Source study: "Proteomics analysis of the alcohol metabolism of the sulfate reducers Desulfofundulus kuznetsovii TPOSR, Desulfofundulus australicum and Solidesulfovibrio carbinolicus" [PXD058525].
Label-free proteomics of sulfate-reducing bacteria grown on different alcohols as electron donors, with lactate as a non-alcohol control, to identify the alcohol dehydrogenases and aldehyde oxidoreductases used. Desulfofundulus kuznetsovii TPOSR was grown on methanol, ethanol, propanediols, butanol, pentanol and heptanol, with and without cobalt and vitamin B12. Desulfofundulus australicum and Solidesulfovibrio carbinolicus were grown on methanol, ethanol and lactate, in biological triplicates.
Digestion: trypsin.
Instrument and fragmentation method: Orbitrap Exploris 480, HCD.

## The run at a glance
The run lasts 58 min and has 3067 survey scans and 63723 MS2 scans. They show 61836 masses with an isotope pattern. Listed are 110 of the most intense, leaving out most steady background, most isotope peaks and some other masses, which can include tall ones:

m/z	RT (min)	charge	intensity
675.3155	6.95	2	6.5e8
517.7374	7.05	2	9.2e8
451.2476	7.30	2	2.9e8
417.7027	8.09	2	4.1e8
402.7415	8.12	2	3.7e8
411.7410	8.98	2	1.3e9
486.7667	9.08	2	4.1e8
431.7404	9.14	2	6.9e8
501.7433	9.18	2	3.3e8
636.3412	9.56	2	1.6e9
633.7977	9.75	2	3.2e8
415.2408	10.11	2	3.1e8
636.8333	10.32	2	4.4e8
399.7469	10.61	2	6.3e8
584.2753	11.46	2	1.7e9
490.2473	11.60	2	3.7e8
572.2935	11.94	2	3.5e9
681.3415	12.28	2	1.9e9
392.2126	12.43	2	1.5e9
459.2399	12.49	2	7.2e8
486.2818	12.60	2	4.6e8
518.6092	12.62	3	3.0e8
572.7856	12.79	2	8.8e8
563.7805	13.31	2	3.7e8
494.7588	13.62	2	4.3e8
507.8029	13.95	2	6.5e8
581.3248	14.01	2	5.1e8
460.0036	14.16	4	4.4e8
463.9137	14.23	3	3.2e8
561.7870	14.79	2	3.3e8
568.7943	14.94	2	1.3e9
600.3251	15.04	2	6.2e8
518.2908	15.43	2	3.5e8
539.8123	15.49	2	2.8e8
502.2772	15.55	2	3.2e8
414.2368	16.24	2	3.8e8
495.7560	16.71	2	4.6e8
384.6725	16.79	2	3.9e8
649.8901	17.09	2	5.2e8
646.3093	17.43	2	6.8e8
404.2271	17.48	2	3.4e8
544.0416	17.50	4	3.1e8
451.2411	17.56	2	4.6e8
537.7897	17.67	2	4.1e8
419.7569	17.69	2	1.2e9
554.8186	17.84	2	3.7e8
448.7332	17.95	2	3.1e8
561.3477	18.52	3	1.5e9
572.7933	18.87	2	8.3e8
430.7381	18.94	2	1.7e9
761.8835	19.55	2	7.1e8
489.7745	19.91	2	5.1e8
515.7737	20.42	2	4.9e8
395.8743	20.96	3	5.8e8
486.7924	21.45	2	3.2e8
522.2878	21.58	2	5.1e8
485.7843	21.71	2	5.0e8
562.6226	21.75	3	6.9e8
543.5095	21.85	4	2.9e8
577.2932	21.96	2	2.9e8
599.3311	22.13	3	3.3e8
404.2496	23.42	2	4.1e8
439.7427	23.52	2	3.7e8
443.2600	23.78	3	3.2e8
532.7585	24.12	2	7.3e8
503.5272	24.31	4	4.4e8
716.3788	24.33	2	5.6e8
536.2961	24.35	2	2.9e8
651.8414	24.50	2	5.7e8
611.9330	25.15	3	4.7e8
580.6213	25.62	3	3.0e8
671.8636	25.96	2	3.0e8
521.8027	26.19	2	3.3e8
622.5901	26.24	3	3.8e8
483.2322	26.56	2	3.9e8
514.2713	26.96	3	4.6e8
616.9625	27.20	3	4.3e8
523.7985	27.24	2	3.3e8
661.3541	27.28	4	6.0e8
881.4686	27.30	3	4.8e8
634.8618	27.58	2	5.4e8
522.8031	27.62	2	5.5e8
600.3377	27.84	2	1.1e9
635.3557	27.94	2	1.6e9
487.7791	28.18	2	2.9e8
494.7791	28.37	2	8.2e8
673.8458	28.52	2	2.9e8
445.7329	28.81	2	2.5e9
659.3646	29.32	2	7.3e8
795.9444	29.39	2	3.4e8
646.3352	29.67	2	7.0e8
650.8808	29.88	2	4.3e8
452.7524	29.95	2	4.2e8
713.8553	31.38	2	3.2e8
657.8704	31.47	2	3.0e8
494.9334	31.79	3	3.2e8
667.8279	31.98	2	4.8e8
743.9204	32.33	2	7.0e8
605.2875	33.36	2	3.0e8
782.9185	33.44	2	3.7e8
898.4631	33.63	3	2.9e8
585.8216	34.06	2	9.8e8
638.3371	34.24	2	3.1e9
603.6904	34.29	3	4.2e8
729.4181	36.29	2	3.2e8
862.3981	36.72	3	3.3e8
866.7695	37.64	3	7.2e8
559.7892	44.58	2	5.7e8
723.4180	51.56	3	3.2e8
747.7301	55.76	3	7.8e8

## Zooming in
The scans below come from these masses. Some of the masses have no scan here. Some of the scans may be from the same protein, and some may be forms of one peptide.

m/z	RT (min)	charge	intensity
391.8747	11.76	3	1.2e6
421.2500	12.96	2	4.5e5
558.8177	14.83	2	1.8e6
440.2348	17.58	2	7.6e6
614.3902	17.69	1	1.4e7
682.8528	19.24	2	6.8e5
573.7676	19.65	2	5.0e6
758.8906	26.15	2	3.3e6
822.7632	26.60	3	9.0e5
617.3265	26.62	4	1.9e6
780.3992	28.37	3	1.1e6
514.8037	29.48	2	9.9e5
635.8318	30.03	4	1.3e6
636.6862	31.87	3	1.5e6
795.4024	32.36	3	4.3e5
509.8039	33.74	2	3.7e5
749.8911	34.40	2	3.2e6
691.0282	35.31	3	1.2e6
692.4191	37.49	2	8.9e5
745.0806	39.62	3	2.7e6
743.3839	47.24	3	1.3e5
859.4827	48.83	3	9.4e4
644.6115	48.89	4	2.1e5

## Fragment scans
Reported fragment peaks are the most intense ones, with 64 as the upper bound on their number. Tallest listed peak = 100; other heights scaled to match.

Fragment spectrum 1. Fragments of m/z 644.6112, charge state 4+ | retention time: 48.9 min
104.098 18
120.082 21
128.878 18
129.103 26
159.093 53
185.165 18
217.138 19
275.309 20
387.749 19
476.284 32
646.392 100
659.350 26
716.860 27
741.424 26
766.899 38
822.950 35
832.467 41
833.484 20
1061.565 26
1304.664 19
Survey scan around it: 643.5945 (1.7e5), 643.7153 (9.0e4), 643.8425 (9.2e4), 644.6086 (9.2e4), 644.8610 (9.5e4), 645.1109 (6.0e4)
Candidates, best first:
1. MLTRPQLDKYADVLVWGLLTSR (90%)
From: Aminopeptidase (C3Y92_09925, A0A4P6HLP9, Solidesulfovibrio carbinolicus)
Labelled peaks: {"imm(W)": 159.093, "a2+": 217.138, "y4+": 476.284, "y6+": 646.392, "b11++": 659.350, "b12++": 716.860, "b14++": 822.950, "y7+": 832.467}

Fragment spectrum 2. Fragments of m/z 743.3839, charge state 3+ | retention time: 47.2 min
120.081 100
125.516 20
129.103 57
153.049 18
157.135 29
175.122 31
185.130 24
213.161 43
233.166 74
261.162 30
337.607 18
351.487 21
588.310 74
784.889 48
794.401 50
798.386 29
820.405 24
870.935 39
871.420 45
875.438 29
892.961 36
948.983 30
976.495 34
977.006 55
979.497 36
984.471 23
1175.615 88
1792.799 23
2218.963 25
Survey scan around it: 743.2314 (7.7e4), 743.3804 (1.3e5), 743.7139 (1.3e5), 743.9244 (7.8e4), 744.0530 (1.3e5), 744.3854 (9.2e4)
Candidates, best first:
1. LFAGVTAGSLDSMLAHYTAFR (90%)
From: YgiQ family radical SAM protein (C3Y92_08070, A0A4P6HQ81, Solidesulfovibrio carbinolicus)
Labelled peaks: {"imm(F)": 120.081, "y1+": 175.122, "a2+": 233.166, "b2+": 261.162, "y14++": 784.889, "y6+": 794.401, "y15++": 820.405, "y16++": 870.935, "y18++": 948.983}

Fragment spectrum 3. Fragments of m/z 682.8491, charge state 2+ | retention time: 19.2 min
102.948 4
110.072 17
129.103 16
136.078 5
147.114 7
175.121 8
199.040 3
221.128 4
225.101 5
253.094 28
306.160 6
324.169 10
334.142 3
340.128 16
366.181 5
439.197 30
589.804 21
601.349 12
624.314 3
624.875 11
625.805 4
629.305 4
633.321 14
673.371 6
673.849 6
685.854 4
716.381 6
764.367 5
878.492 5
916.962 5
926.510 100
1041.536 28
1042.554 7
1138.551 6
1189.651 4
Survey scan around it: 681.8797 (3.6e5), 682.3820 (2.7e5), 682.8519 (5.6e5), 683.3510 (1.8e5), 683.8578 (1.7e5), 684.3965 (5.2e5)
Candidates, best first:
1. VSHDPLDLQNAR (90%)
From: Molybdopterin oxidoreductase (C3Y92_09795, A0A4P6HN99, Solidesulfovibrio carbinolicus)
Labelled peaks: {"imm(H)": 110.072, "y1+": 175.121, "int. SH": 225.101, "int. HD": 253.094, "b3-H2O+": 306.160, "b3+": 324.169, "int. SHD": 340.128, "b4+": 439.197, "y10++": 589.804, "y5+": 601.349, "y11-H2O++": 624.314, "y11++": 633.321, "precursor-H2O++": 673.849, "y6+": 716.381, "b7+": 764.367, "y8+": 926.510, "y9+": 1041.536}

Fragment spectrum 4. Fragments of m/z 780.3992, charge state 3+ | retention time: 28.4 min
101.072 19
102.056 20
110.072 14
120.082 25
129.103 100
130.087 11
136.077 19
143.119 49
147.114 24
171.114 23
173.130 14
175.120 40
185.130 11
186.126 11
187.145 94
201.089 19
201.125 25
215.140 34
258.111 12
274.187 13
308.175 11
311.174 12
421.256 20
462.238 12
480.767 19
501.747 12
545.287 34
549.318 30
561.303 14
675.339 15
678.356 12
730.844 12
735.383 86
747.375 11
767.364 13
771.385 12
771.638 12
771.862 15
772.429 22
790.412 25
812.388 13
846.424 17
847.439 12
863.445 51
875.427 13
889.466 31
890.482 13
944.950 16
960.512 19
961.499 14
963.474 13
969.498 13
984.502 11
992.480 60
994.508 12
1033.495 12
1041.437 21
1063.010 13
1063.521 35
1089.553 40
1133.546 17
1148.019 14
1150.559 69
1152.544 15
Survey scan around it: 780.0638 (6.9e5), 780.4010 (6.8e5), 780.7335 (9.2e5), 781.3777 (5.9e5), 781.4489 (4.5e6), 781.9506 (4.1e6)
Candidates, best first:
1. LTFKDGQVAEVSAEQGEQFVR via the M+1 peak (99%)
From: Aminopeptidase (C3Y92_09925, A0A4P6HLP9, Solidesulfovibrio carbinolicus)
Labelled peaks: {"imm(Q)": 101.072, "imm(E)": 102.056, "imm(F)": 120.082, "int. VA-CO": 143.119, "int. VA": 171.114, "y1+": 175.120, "a2+": 187.145, "int. AE": 201.089, "b2+": 215.140, "int. EQ": 258.111, "y2+": 274.187, "y3+": 421.256, "b9++": 480.767, "b10++": 545.287, "y4+": 549.318, "y5+": 678.356, "y6+": 735.383, "b7+": 790.412, "y7-NH3+": 846.424, "y7+": 863.445, "b8+": 889.466, "b9+": 960.512, "y8+": 992.480, "y9+": 1063.521, "b10+": 1089.553, "y10+": 1150.559}

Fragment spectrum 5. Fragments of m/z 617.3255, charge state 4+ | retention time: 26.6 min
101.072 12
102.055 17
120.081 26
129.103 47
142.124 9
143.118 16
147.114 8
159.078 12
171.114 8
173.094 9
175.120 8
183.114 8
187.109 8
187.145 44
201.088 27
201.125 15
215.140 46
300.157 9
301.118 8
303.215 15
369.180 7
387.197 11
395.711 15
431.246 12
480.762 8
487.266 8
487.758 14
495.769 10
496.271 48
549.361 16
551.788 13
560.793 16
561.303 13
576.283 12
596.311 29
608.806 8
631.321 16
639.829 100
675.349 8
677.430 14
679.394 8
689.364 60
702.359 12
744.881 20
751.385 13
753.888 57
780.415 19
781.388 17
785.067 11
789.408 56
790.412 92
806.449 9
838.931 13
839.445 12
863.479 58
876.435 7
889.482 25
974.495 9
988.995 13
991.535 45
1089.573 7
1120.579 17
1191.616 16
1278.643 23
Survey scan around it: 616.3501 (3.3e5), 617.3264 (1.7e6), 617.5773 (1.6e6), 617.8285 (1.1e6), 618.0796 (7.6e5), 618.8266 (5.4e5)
Candidates, best first:
1. LTFKDGQVAEVSAEQGEQFVRK (99%)
From: Aminopeptidase (C3Y92_09925, A0A4P6HLP9, Solidesulfovibrio carbinolicus)
Labelled peaks: {"imm(Q)": 101.072, "imm(E)": 102.055, "imm(F)": 120.081, "y1-H2O+": 129.103, "int. VA-CO": 143.118, "y1+": 147.114, "int. SA": 159.078, "int. VA": 171.114, "int. AE-CO": 173.094, "int. VS": 187.109, "a2+": 187.145, "int. AE": 201.088, "b2+": 215.140, "int. VAE": 300.157, "int. DGQ": 301.118, "y2+": 303.215, "b7-NH3++": 387.197, "b7++": 395.711, "b9++": 480.762, "y8-H2O++": 487.266, "y8-NH3++": 487.758, "y8++": 496.271, "y9-H2O++": 551.788, "y9++": 560.793, "y10++": 596.311, "y11-NH3++": 631.321, "y11++": 639.829, "y12++": 689.364, "y19+++": 702.359, "y13-H2O++": 744.881, "y20+++": 751.385, "y13++": 753.888, "y21+++": 785.067, "y14++": 789.408, "b7+": 790.412, "y6+": 806.449, "y15++": 838.931, "y7+": 863.479, "b8+": 889.482, "y18++": 988.995, "y8+": 991.535, "b10+": 1089.573, "y9+": 1120.579, "y10+": 1191.616, "y11+": 1278.643}

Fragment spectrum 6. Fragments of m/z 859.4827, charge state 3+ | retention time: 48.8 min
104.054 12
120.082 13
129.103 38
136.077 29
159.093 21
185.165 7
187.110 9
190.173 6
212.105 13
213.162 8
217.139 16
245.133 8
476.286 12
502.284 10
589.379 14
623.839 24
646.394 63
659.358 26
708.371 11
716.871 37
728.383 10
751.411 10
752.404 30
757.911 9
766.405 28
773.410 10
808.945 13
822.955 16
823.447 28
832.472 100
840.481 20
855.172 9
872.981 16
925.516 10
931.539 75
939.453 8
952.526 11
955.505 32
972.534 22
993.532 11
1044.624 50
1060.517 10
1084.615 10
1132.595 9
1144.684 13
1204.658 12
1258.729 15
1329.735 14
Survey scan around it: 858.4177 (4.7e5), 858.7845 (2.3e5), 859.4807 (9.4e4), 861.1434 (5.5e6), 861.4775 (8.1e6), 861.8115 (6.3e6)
Candidates, best first:
1. MLTRPQLDKYADVLVWGLLTSR via the M+1 peak (99%)
From: Aminopeptidase (C3Y92_09925, A0A4P6HLP9, Solidesulfovibrio carbinolicus)
Labelled peaks: {"imm(M)": 104.054, "imm(Y)": 136.077, "imm(W)": 159.093, "int. VL-CO": 185.165, "int. VL": 213.162, "a2+": 217.139, "b2+": 245.133, "y4+": 476.286, "b4+": 502.284, "b10++": 623.839, "y6+": 646.394, "b11++": 659.358, "b12++": 716.871, "b13++": 766.405, "b14++": 822.955, "b7-NH3+": 823.447, "y7+": 832.472, "b7+": 840.481, "y8+": 931.539, "b8+": 955.505, "y9+": 1044.624, "y11+": 1258.729}

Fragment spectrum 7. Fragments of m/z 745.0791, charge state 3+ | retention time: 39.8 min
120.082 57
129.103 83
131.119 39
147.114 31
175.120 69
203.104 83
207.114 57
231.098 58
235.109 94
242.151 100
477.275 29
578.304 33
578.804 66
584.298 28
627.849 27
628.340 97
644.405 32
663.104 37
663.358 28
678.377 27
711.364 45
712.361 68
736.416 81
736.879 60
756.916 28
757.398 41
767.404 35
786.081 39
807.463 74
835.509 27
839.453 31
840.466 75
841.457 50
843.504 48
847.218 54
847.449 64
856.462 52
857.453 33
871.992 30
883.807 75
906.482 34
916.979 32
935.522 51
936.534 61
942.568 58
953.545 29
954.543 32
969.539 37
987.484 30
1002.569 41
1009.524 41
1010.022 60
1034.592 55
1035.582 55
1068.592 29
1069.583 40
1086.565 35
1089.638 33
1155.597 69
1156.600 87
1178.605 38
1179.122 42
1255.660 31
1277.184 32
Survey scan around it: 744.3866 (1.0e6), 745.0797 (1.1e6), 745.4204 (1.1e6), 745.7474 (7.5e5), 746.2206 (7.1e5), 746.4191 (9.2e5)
Candidates, best first:
1. TEPYKPGDVVLVQYELAALK (99%)
From: Aminopeptidase (C3Y92_09925, A0A4P6HLP9, Solidesulfovibrio carbinolicus)
Labelled peaks: {"y1-H2O+": 129.103, "y1+": 147.114, "a2+": 203.104, "b2+": 231.098, "y6+": 644.405, "y7+": 807.463, "y8+": 935.522, "y17++": 953.545, "b9+": 987.484, "y9+": 1034.592, "b10+": 1086.565}

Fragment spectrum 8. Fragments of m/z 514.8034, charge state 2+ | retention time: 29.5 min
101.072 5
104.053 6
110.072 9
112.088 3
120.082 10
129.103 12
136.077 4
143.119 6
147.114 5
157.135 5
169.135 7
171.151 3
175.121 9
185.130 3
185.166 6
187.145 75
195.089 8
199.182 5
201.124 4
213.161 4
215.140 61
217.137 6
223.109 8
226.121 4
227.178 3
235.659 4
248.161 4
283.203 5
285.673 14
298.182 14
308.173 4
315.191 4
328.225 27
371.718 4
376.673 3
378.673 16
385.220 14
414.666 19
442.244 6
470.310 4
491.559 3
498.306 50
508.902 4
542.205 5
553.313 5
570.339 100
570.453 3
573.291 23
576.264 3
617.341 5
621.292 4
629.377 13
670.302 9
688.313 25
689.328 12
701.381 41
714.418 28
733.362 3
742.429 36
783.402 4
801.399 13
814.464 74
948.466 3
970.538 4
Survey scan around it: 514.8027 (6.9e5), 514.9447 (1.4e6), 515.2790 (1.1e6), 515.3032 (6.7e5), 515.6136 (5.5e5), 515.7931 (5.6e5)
Candidates, best first:
1. TLLMPQIGR (65%)
2. another sequence or form (35%)
From: Molybdopterin oxidoreductase (C3Y92_09795, A0A4P6HN99, Solidesulfovibrio carbinolicus), if the peptide is right
Labelled peaks: {"imm(Q)": 101.072, "imm(M)": 104.053, "imm(R-NH3)": 112.088, "y1+": 175.121, "a2+": 187.145, "int. LL-CO": 199.182, "b2+": 215.140, "int. PQ": 226.121, "int. LL": 227.178, "y5++": 285.673, "b3+": 328.225, "y5-NH3+": 553.313, "y5+": 570.339, "y6+": 701.381, "y7+": 814.464}
Probable co-eluting peptide: LRDLPFLDMGHTK, 3+, precursor 514.94. Ions: y1+ 147.114, y2+ 248.161, b3+ 385.220, y4+ 442.244, b4+ 498.306, y6+ 688.313, b6+ 742.429, y7+ 801.399, y8+ 948.466, b8+ 970.538

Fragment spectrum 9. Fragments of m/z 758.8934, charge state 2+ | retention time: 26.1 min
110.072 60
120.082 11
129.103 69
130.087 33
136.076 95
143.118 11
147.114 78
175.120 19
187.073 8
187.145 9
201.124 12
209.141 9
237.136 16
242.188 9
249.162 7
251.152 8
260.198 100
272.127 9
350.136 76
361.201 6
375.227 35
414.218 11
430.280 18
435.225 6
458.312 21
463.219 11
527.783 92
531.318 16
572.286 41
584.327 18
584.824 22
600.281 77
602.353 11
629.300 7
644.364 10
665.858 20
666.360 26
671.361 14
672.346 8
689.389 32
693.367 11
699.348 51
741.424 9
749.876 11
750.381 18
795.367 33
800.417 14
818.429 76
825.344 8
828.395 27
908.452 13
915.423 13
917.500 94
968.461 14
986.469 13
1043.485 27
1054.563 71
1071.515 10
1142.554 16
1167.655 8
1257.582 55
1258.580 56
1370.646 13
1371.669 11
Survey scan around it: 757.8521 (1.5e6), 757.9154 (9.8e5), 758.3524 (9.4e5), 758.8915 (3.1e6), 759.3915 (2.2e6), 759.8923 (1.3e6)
Candidates, best first:
1. ADYLHVESAGVDLK (99%)
From: Aminopeptidase (C3Y92_09925, A0A4P6HLP9, Solidesulfovibrio carbinolicus)
Labelled peaks: {"imm(H)": 110.072, "y1-H2O+": 129.103, "y1-NH3+": 130.087, "imm(Y)": 136.076, "y1+": 147.114, "b2+": 187.073, "int. HV-CO": 209.141, "int. HV": 237.136, "y2-H2O+": 242.188, "int. LH": 251.152, "y2+": 260.198, "int. GVD": 272.127, "b3+": 350.136, "y3+": 375.227, "int. YLH": 414.218, "a4+": 435.225, "b4+": 463.219, "y10++": 527.783, "y5+": 531.318, "a5+": 572.286, "y11++": 584.327, "y11++ 13C": 584.824, "b5+": 600.281, "y6+": 602.353, "b12++": 629.300, "y12++": 665.858, "y12++ 13C": 666.360, "y7+": 689.389, "b6+": 699.348, "precursor-H2O++": 749.876, "precursor-NH3++": 750.381, "y8-H2O+": 800.417, "y8+": 818.429, "b7+": 828.395, "b8+": 915.423, "y9+": 917.500, "b9-H2O+": 968.461, "b9+": 986.469, "b10+": 1043.485, "y10+": 1054.563, "b11+": 1142.554, "y11+": 1167.655, "b12+": 1257.582, "b12+ 13C": 1258.580}

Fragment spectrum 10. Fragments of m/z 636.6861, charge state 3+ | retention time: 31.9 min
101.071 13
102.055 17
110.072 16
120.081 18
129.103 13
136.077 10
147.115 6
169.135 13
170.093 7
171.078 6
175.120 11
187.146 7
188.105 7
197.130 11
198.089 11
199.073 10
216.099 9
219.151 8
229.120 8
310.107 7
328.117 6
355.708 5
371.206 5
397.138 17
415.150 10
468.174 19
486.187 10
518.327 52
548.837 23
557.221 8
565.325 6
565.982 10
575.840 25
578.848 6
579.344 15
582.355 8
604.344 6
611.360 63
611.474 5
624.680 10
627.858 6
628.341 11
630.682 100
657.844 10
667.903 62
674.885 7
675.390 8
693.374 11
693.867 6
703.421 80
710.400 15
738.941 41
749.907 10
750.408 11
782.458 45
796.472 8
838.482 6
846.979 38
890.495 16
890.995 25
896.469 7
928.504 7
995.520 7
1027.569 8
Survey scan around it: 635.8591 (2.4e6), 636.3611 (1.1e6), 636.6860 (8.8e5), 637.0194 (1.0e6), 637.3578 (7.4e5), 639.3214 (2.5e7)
Candidates, best first:
1. QSESAALADLLVQPRPGR (99%)
From: Molybdopterin oxidoreductase (C3Y92_09795, A0A4P6HN99, Solidesulfovibrio carbinolicus)
Labelled peaks: {"a1+": 101.071, "imm(E)": 102.055, "y1+": 175.120, "a2+": 188.105, "b2-H2O+": 198.089, "b2-NH3+": 199.073, "b2+": 216.099, "int. DL": 229.120, "b3-NH3+": 328.117, "y6++": 355.708, "b4-NH3+": 415.150, "b5-NH3+": 486.187, "y9++": 518.327, "b6-NH3+": 557.221, "y5-NH3+": 565.325, "y10++": 575.840, "y5+": 582.355, "y11++": 611.360, "precursor-H2O+++": 630.682, "y12++": 667.903, "y13++": 703.421, "y14++": 738.941, "y15++": 782.458, "y16++": 846.979, "y17++": 890.495, "y17++ 13C": 890.995}

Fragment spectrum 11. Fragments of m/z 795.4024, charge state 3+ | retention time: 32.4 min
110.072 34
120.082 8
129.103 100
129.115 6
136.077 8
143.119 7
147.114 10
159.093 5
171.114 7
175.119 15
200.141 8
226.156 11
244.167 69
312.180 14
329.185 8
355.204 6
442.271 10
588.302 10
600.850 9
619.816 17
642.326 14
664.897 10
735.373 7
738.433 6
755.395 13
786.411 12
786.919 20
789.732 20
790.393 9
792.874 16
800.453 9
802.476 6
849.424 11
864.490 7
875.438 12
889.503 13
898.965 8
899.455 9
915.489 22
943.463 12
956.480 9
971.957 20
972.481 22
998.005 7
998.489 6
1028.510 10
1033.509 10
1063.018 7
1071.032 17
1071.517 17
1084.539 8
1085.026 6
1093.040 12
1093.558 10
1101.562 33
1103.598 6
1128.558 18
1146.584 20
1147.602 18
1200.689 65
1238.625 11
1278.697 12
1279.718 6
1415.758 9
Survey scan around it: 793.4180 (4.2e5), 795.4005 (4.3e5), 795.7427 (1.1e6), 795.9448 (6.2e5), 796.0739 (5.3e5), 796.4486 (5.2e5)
Candidates, best first:
1. KAELGFNDSALHWDLVNTEPK (99%)
From: Aminopeptidase (C3Y92_09925, A0A4P6HLP9, Solidesulfovibrio carbinolicus)
Labelled peaks: {"imm(H)": 110.072, "imm(F)": 120.082, "y1-H2O+": 129.103, "int. LG-CO": 143.119, "y1+": 147.114, "imm(W)": 159.093, "int. LG": 171.114, "b2+": 200.141, "y2-H2O+": 226.156, "y2+": 244.167, "b3+": 329.185, "y3-H2O+": 355.204, "b4+": 442.271, "y5+": 588.302, "y10++": 619.816, "b12++": 642.326, "b13++": 735.373, "y13++": 755.395, "precursor-NH3+++": 789.732, "b14++": 792.874, "y7+": 800.453, "b15++": 849.424, "b8+": 875.438, "b16++": 898.965, "y8+": 915.489, "y16++": 943.463, "b18-NH3++": 998.005, "y18++": 1028.510, "b10+": 1033.509, "b19++": 1071.032, "y9-NH3+": 1084.539, "y19++": 1093.040, "y9+": 1101.562, "y20++": 1128.558, "b11+": 1146.584, "y10+": 1238.625}

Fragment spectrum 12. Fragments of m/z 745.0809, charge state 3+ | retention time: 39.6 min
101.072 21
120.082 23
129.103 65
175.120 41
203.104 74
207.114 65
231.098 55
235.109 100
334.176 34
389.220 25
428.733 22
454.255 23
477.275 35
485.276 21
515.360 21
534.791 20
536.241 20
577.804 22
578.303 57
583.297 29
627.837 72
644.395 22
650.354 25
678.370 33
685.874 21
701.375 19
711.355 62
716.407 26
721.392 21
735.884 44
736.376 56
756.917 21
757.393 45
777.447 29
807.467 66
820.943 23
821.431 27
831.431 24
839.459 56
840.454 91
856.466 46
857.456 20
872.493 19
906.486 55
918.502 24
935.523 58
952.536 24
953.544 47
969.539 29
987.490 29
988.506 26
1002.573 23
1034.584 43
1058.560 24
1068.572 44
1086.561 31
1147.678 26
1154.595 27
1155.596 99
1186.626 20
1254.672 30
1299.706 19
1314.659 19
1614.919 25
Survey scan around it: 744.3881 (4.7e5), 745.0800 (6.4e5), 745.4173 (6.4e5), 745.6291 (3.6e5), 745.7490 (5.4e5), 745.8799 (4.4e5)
Same precursor as scan 7 and at about the same time. Shared peaks include that scan's b2+, b9+, b10+, y6+, y7+, y8+, y9+ and y17++.
Candidates, best first:
1. TEPYKPGDVVLVQYELAALK (99%)
From: Aminopeptidase (C3Y92_09925, A0A4P6HLP9, Solidesulfovibrio carbinolicus)
Labelled peaks: {"imm(Q)": 101.072, "y1-H2O+": 129.103, "a2+": 203.104, "b2+": 231.098, "int. PYK": 389.220, "y5+": 515.360, "y6+": 644.395, "y7+": 807.467, "y8-NH3+": 918.502, "y8+": 935.523, "y17++": 953.544, "b9+": 987.490, "y9+": 1034.584, "b10+": 1086.561, "y10+": 1147.678, "y15+": 1614.919}
Probable co-eluting peptide: LRGFGFVEMDDAGAAAAIQNLDGKELGGR, 4+, precursor 745.38. Ions: y1+ 175.120, y7+ 716.407, b7+ 777.447, y8+ 831.431, b8+ 906.486, y10+ 1058.560, y11+ 1186.626, y12+ 1299.706

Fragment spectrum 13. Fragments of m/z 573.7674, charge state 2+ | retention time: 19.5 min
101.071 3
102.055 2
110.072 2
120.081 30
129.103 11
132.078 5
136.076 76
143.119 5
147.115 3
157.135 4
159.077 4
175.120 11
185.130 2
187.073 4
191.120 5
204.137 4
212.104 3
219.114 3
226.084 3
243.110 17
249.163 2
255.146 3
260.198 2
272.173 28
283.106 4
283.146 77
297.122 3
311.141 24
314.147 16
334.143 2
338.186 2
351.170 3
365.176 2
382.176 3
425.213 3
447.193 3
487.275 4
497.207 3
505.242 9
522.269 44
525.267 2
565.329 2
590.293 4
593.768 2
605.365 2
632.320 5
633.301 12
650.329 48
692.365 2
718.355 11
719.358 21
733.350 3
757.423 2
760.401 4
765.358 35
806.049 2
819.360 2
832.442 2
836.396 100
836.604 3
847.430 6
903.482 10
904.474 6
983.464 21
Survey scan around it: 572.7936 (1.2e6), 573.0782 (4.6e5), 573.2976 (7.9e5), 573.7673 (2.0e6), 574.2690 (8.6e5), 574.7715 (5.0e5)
Candidates, best first:
1. YFADQPSYR (99%)
From: Aminopeptidase (C3Y92_09925, A0A4P6HLP9, Solidesulfovibrio carbinolicus)
Labelled peaks: {"imm(Q)": 101.071, "imm(F)": 120.081, "imm(Y)": 136.076, "int. AD-CO": 159.077, "y1+": 175.120, "int. AD": 187.073, "int. FA-CO": 191.120, "int. FA": 219.114, "a2+": 283.146, "b2+": 311.141, "int. FAD": 334.143, "y2+": 338.186, "b3+": 382.176, "y3+": 425.213, "b4+": 497.207, "y4-NH3+": 505.242, "y4+": 522.269, "y5-H2O+": 632.320, "y5-NH3+": 633.301, "y5+": 650.329, "y6+": 765.358, "y7-NH3+": 819.360, "y7+": 836.396, "y8+": 983.464}

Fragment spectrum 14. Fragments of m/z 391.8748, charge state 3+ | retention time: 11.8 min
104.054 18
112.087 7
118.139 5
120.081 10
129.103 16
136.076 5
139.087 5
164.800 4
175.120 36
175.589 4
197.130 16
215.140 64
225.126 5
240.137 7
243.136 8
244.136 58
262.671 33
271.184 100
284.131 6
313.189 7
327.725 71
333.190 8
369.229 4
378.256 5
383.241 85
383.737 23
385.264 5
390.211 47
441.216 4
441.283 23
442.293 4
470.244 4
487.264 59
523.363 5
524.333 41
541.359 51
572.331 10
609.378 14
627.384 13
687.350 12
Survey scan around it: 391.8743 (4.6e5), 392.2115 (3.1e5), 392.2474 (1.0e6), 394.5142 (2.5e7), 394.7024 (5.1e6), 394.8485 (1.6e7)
Candidates, best first:
1. KQLAMDPGASR (99%)
From: Aminopeptidase (C3Y92_09925, A0A4P6HLP9, Solidesulfovibrio carbinolicus)
Labelled peaks: {"imm(M)": 104.054, "imm(R-NH3)": 112.087, "y1+": 175.120, "b2-NH3+": 240.137, "y5++": 244.136, "int. QLA": 313.189, "y3+": 333.190, "y4+": 390.211, "b4+": 441.283, "y5+": 487.264, "b5+": 572.331, "b6+": 687.350}

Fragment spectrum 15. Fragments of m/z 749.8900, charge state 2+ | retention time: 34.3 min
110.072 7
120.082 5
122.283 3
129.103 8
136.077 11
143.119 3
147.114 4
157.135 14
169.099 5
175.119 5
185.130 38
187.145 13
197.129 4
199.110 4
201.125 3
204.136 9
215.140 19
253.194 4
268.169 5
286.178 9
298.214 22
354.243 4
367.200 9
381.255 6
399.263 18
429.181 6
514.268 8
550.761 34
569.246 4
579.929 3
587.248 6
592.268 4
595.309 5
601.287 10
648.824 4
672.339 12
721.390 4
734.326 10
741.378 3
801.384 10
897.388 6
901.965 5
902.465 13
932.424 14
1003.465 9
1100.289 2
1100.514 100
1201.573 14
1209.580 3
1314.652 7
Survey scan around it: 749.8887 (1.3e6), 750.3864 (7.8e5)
Candidates, best first:
1. LALTPAMESAFYGK (99%)
From: Aminopeptidase (C3Y92_09925, A0A4P6HLP9, Solidesulfovibrio carbinolicus)
Labelled peaks: {"imm(F)": 120.082, "y1-H2O+": 129.103, "imm(Y)": 136.077, "y1+": 147.114, "a2+": 157.135, "int. PA": 169.099, "b2+": 185.130, "int. LT-CO": 187.145, "int. LT-H2O": 197.129, "int. TP": 199.110, "y2+": 204.136, "int. LT": 215.140, "int. ALT-H2O": 268.169, "int. ALT": 286.178, "b3+": 298.214, "y3+": 367.200, "b4-H2O+": 381.255, "b4+": 399.263, "int. PAME": 429.181, "y4+": 514.268, "y10++": 550.761, "y11++": 601.287, "y12-H2O++": 648.824, "y6+": 672.339, "precursor-NH3++": 741.378, "y7+": 801.384, "y8+": 932.424, "y9+": 1003.465, "y10+": 1100.514, "y11+": 1201.573, "y12+": 1314.652}

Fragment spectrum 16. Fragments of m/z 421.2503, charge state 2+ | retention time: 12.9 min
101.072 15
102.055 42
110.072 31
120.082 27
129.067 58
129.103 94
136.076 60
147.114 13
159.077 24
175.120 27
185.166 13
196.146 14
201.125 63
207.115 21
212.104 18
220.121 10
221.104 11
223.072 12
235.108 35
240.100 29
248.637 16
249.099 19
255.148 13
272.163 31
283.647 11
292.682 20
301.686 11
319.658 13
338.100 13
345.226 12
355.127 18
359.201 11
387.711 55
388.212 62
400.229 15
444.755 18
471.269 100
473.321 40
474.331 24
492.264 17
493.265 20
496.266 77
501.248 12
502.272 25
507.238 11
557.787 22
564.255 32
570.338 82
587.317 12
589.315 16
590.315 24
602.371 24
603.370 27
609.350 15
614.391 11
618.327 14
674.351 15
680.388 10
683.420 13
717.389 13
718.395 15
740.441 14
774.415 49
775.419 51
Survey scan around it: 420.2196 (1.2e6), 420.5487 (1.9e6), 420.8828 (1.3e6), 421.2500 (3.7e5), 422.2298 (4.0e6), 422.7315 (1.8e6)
Candidates, best first:
1. TGLVAQPR (99%)
From: YgiQ family radical SAM protein (C3Y92_08070, A0A4P6HQ81, Solidesulfovibrio carbinolicus)
Labelled peaks: {"imm(Q)": 101.072, "b2+": 159.077, "y1+": 175.120, "y2-NH3+": 255.148, "b3+": 272.163, "y3+": 400.229, "y4+": 471.269, "y5+": 570.338, "y6+": 683.420, "y7+": 740.441}

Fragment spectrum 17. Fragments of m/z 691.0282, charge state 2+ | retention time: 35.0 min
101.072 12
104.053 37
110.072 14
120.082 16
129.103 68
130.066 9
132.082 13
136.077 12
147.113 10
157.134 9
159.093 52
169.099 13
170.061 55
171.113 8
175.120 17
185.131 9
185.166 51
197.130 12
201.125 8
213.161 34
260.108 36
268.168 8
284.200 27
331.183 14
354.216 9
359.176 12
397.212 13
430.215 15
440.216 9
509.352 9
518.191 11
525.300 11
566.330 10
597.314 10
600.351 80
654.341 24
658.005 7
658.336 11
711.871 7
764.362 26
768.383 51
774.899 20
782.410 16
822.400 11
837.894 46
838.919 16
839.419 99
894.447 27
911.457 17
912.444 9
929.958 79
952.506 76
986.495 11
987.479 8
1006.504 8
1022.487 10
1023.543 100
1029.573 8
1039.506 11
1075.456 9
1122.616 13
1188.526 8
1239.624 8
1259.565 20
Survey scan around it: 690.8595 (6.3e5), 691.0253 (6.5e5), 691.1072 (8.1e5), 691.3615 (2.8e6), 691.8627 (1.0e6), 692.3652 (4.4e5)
Candidates, best first: none found
Part of the spectrum fits: AGMVALANGGFFAR, 2+, precursor 691.36. Ions: y1+ 175.120, b3+ 260.108, b4+ 359.176, b5+ 430.215, y5+ 597.314, y7+ 768.383, y8+ 839.419, y9+ 952.506, y10+ 1023.543

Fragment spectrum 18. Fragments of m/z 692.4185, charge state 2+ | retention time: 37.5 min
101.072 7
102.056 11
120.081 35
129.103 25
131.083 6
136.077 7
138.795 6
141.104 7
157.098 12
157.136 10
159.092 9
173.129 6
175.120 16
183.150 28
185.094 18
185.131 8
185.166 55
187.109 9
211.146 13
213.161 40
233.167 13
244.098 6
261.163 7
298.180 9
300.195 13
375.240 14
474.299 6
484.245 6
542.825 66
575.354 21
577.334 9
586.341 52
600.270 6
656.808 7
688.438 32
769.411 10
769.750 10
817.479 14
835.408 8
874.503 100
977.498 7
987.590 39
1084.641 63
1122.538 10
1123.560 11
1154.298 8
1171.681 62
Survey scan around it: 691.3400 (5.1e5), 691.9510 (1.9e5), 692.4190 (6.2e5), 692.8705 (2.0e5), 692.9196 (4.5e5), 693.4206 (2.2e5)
Candidates, best first:
1. LVSPLGELTVTVR (99%)
From: Molybdopterin oxidoreductase (C3Y92_09795, A0A4P6HN99, Solidesulfovibrio carbinolicus)
Labelled peaks: {"imm(E)": 102.056, "int. SP-CO": 157.098, "y1+": 175.120, "int. PL-CO": 183.150, "int. SP": 185.094, "a2+": 185.166, "int. VS": 187.109, "int. PL": 211.146, "b2+": 213.161, "int. SPL": 298.180, "b3+": 300.195, "y3+": 375.240, "y10++": 542.825, "y5+": 575.354, "y11-H2O++": 577.334, "y11++": 586.341, "y6+": 688.438, "y7+": 817.479, "y8+": 874.503, "y9+": 987.590, "y10+": 1084.641, "y11+": 1171.681}

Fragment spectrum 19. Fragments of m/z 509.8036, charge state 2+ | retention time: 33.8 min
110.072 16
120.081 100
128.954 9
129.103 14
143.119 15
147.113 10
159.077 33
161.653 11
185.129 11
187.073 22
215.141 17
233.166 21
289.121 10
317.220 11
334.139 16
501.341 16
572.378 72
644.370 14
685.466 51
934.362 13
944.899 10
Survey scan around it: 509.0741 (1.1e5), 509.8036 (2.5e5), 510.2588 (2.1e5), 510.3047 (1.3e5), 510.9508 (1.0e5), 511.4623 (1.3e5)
Candidates, best first:
1. DAFLALAVAK (99%)
From: Molybdopterin oxidoreductase (C3Y92_09795, A0A4P6HN99, Solidesulfovibrio carbinolicus)
Labelled peaks: {"imm(F)": 120.081, "y1-H2O+": 129.103, "y1+": 147.113, "a2+": 159.077, "int. LA": 185.129, "b2+": 187.073, "y3+": 317.220, "b3+": 334.139, "y5+": 501.341, "y6+": 572.378, "y7+": 685.466}

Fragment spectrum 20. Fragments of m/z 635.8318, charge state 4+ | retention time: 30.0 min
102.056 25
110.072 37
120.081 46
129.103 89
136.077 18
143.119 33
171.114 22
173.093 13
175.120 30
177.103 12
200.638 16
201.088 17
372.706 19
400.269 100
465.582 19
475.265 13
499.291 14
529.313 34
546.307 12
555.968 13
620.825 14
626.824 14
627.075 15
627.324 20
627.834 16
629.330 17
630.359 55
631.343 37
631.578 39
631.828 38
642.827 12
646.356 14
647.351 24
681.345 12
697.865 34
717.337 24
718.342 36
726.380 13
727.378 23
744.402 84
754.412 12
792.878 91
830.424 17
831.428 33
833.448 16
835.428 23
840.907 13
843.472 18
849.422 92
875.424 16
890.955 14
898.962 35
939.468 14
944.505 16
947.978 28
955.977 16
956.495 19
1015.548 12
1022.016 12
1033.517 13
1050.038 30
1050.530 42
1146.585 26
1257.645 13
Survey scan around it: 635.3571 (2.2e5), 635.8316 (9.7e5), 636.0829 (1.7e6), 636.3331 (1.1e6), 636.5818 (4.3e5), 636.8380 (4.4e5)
Against scan 11, the neutral mass is about 156.11 Da heavier. Recurring here: scan 11's b8+, b11+, b14++, b15++ and b16++. Shifted by that mass, divided by the ion's charge: scan 11's y2+ to 400.269 (y3+ here), y5+ to 744.402 (y6+ here), y10++ to 697.865 (y11++ here), y13++ to 833.448 (y14++ here).
Candidates, best first:
1. KAELGFNDSALHWDLVNTEPKR (99%)
From: Aminopeptidase (C3Y92_09925, A0A4P6HLP9, Solidesulfovibrio carbinolicus)
Labelled peaks: {"imm(E)": 102.056, "imm(H)": 110.072, "imm(F)": 120.081, "int. LG-CO": 143.119, "int. LG": 171.114, "int. AE-CO": 173.093, "y1+": 175.120, "y3++": 200.638, "int. AE": 201.088, "y6++": 372.706, "y3+": 400.269, "y11+++": 465.582, "b5+": 499.291, "y4+": 529.313, "y14+++": 555.968, "y10-NH3++": 620.825, "y10++": 629.330, "y5+": 630.359, "precursor-NH3++++": 631.578, "precursor-NH3++++ 13C": 631.828, "b6+": 646.356, "y17+++": 681.345, "y11++": 697.865, "y6-NH3+": 727.378, "y6+": 744.402, "y12++": 754.412, "b14++": 792.878, "y14++": 833.448, "b15-NH3++": 840.907, "y7+": 843.472, "b15++": 849.422, "b8+": 875.424, "y15++": 890.955, "b16++": 898.962, "y16-NH3++": 939.468, "y16++": 947.978, "b17++": 955.977, "y18++": 1050.038, "y18++ 13C": 1050.530, "b11+": 1146.585}

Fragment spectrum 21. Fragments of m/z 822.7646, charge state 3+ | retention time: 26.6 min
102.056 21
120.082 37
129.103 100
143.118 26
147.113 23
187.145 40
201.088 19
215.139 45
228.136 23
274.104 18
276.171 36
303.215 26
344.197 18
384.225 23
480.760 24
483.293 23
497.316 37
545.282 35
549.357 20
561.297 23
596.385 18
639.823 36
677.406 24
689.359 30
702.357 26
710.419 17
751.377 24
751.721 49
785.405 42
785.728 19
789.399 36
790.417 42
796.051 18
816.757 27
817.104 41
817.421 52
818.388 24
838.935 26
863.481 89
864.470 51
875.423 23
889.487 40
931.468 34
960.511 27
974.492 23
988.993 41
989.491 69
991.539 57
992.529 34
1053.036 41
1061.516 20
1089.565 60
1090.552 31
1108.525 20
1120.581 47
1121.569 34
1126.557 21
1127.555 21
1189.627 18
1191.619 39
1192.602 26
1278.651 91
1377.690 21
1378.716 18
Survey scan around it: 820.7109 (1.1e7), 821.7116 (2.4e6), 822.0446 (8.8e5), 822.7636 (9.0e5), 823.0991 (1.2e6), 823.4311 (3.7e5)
The same neutral mass as scan 5, in a different charge state and at about the same time. Shared peaks include scan 5's y10+, y11+, y11++, y12++, y14++, y15++, y18++ and y19+++.
Candidates, best first:
1. LTFKDGQVAEVSAEQGEQFVRK (99%)
From: Aminopeptidase (C3Y92_09925, A0A4P6HLP9, Solidesulfovibrio carbinolicus)
Labelled peaks: {"imm(E)": 102.056, "imm(F)": 120.082, "y1-H2O+": 129.103, "y1+": 147.113, "a2+": 187.145, "int. AE": 201.088, "b2+": 215.139, "int. QV": 228.136, "int. FK": 276.171, "y2+": 303.215, "b3-H2O+": 344.197, "b9++": 480.760, "b10++": 545.282, "y4+": 549.357, "y11++": 639.823, "y5+": 677.406, "y12++": 689.359, "y19+++": 702.357, "y14++": 789.399, "b7+": 790.417, "precursor-H2O+++": 816.757, "y15++": 838.935, "y7+": 863.481, "b8+": 889.487, "y17++": 931.468, "b9+": 960.511, "y8-NH3+": 974.492, "y18++": 988.993, "y18++ 13C": 989.491, "y8+": 991.539, "y19++": 1053.036, "b10+": 1089.565, "y9+": 1120.581, "y20++": 1126.557, "y10+": 1191.619, "y11+": 1278.651, "y12+": 1377.690}

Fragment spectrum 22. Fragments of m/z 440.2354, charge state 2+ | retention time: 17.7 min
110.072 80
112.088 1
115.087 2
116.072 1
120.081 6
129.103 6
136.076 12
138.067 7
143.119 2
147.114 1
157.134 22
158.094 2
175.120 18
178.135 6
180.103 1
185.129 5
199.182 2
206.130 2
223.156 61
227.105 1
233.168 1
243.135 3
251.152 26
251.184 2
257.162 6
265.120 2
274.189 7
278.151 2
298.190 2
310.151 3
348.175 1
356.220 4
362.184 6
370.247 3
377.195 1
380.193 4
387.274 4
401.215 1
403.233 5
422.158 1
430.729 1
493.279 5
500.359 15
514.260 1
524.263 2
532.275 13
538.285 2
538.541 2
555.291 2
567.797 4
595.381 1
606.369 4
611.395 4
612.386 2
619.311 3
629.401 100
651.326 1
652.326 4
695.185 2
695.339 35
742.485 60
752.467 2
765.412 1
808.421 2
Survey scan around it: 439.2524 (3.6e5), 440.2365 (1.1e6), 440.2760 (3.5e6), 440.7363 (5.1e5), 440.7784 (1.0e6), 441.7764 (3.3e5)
Candidates, best first:
1. ALYEEVR (99%)
From: Aminopeptidase (C3Y92_09925, A0A4P6HLP9, Solidesulfovibrio carbinolicus)
Labelled peaks: {"imm(R-NH3)": 112.088, "imm(Y)": 136.076, "a2+": 157.134, "y1-NH3+": 158.094, "y1+": 175.120, "b2+": 185.129, "y2-NH3+": 257.162, "y2+": 274.189, "y5++": 348.175, "y3+": 403.233, "int. YEE": 422.158, "y4-H2O+": 514.260, "y4+": 532.275, "y5+": 695.339, "y6+": 808.421}
Probable co-eluting peptide: HIEIIVR, 2+, precursor 440.28. Ions: b2+ 251.152, b3+ 380.193, y3+ 387.274, b4+ 493.279, y4+ 500.359, y5+ 629.401, y6+ 742.485

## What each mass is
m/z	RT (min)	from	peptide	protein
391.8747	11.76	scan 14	KQLAMDPGASR	Aminopeptidase (A0A4P6HLP9)
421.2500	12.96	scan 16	TGLVAQPR	YgiQ family radical SAM protein (A0A4P6HQ81)
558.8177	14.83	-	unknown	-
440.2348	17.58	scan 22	ALYEEVR	Aminopeptidase (A0A4P6HLP9)
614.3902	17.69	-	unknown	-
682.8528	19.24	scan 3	VSHDPLDLQNAR	Molybdopterin oxidoreductase (A0A4P6HN99)
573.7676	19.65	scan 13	YFADQPSYR	Aminopeptidase (A0A4P6HLP9)
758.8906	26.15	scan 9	ADYLHVESAGVDLK	Aminopeptidase (A0A4P6HLP9)
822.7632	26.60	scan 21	LTFKDGQVAEVSAEQGEQFVRK	Aminopeptidase (A0A4P6HLP9)
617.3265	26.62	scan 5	LTFKDGQVAEVSAEQGEQFVRK	Aminopeptidase (A0A4P6HLP9)
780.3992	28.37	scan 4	LTFKDGQVAEVSAEQGEQFVR via the M+1 peak	Aminopeptidase (A0A4P6HLP9)
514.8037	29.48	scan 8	TLLMPQIGR (uncertain)	Molybdopterin oxidoreductase (A0A4P6HN99), if the peptide is right
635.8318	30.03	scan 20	KAELGFNDSALHWDLVNTEPKR	Aminopeptidase (A0A4P6HLP9)
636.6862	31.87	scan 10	QSESAALADLLVQPRPGR	Molybdopterin oxidoreductase (A0A4P6HN99)
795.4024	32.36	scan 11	KAELGFNDSALHWDLVNTEPK	Aminopeptidase (A0A4P6HLP9)
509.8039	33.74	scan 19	DAFLALAVAK	Molybdopterin oxidoreductase (A0A4P6HN99)
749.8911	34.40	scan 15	LALTPAMESAFYGK	Aminopeptidase (A0A4P6HLP9)
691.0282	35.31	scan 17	unknown	-
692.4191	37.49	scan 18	LVSPLGELTVTVR	Molybdopterin oxidoreductase (A0A4P6HN99)
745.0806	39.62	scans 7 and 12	TEPYKPGDVVLVQYELAALK	Aminopeptidase (A0A4P6HLP9)
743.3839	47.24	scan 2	LFAGVTAGSLDSMLAHYTAFR	YgiQ family radical SAM protein (A0A4P6HQ81)
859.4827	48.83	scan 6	MLTRPQLDKYADVLVWGLLTSR via the M+1 peak	Aminopeptidase (A0A4P6HLP9)
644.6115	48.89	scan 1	MLTRPQLDKYADVLVWGLLTSR	Aminopeptidase (A0A4P6HLP9)

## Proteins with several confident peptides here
- Scans 1, 4, 5, 6, 7, 9, 11, 12, 13, 14, 15, 20, 21 and 22: 11 peptides of Aminopeptidase (C3Y92_09925, A0A4P6HLP9, Solidesulfovibrio carbinolicus). These scans cover residues 1-42, 62-75, 185-191, 202-215, 250-258, 268-299 and 357-378 of its 399 residues.
- Scans 2 and 16: 2 peptides of YgiQ family radical SAM protein (C3Y92_08070, A0A4P6HQ81, Solidesulfovibrio carbinolicus). These scans cover residues 59-66 and 82-102 of its 647 residues.
- Scans 3, 10, 18 and 19: 4 peptides of Molybdopterin oxidoreductase (C3Y92_09795, A0A4P6HN99, Solidesulfovibrio carbinolicus). These scans cover residues 162-173, 210-237 and 596-608 of its 660 residues. Scan 8 may belong here too.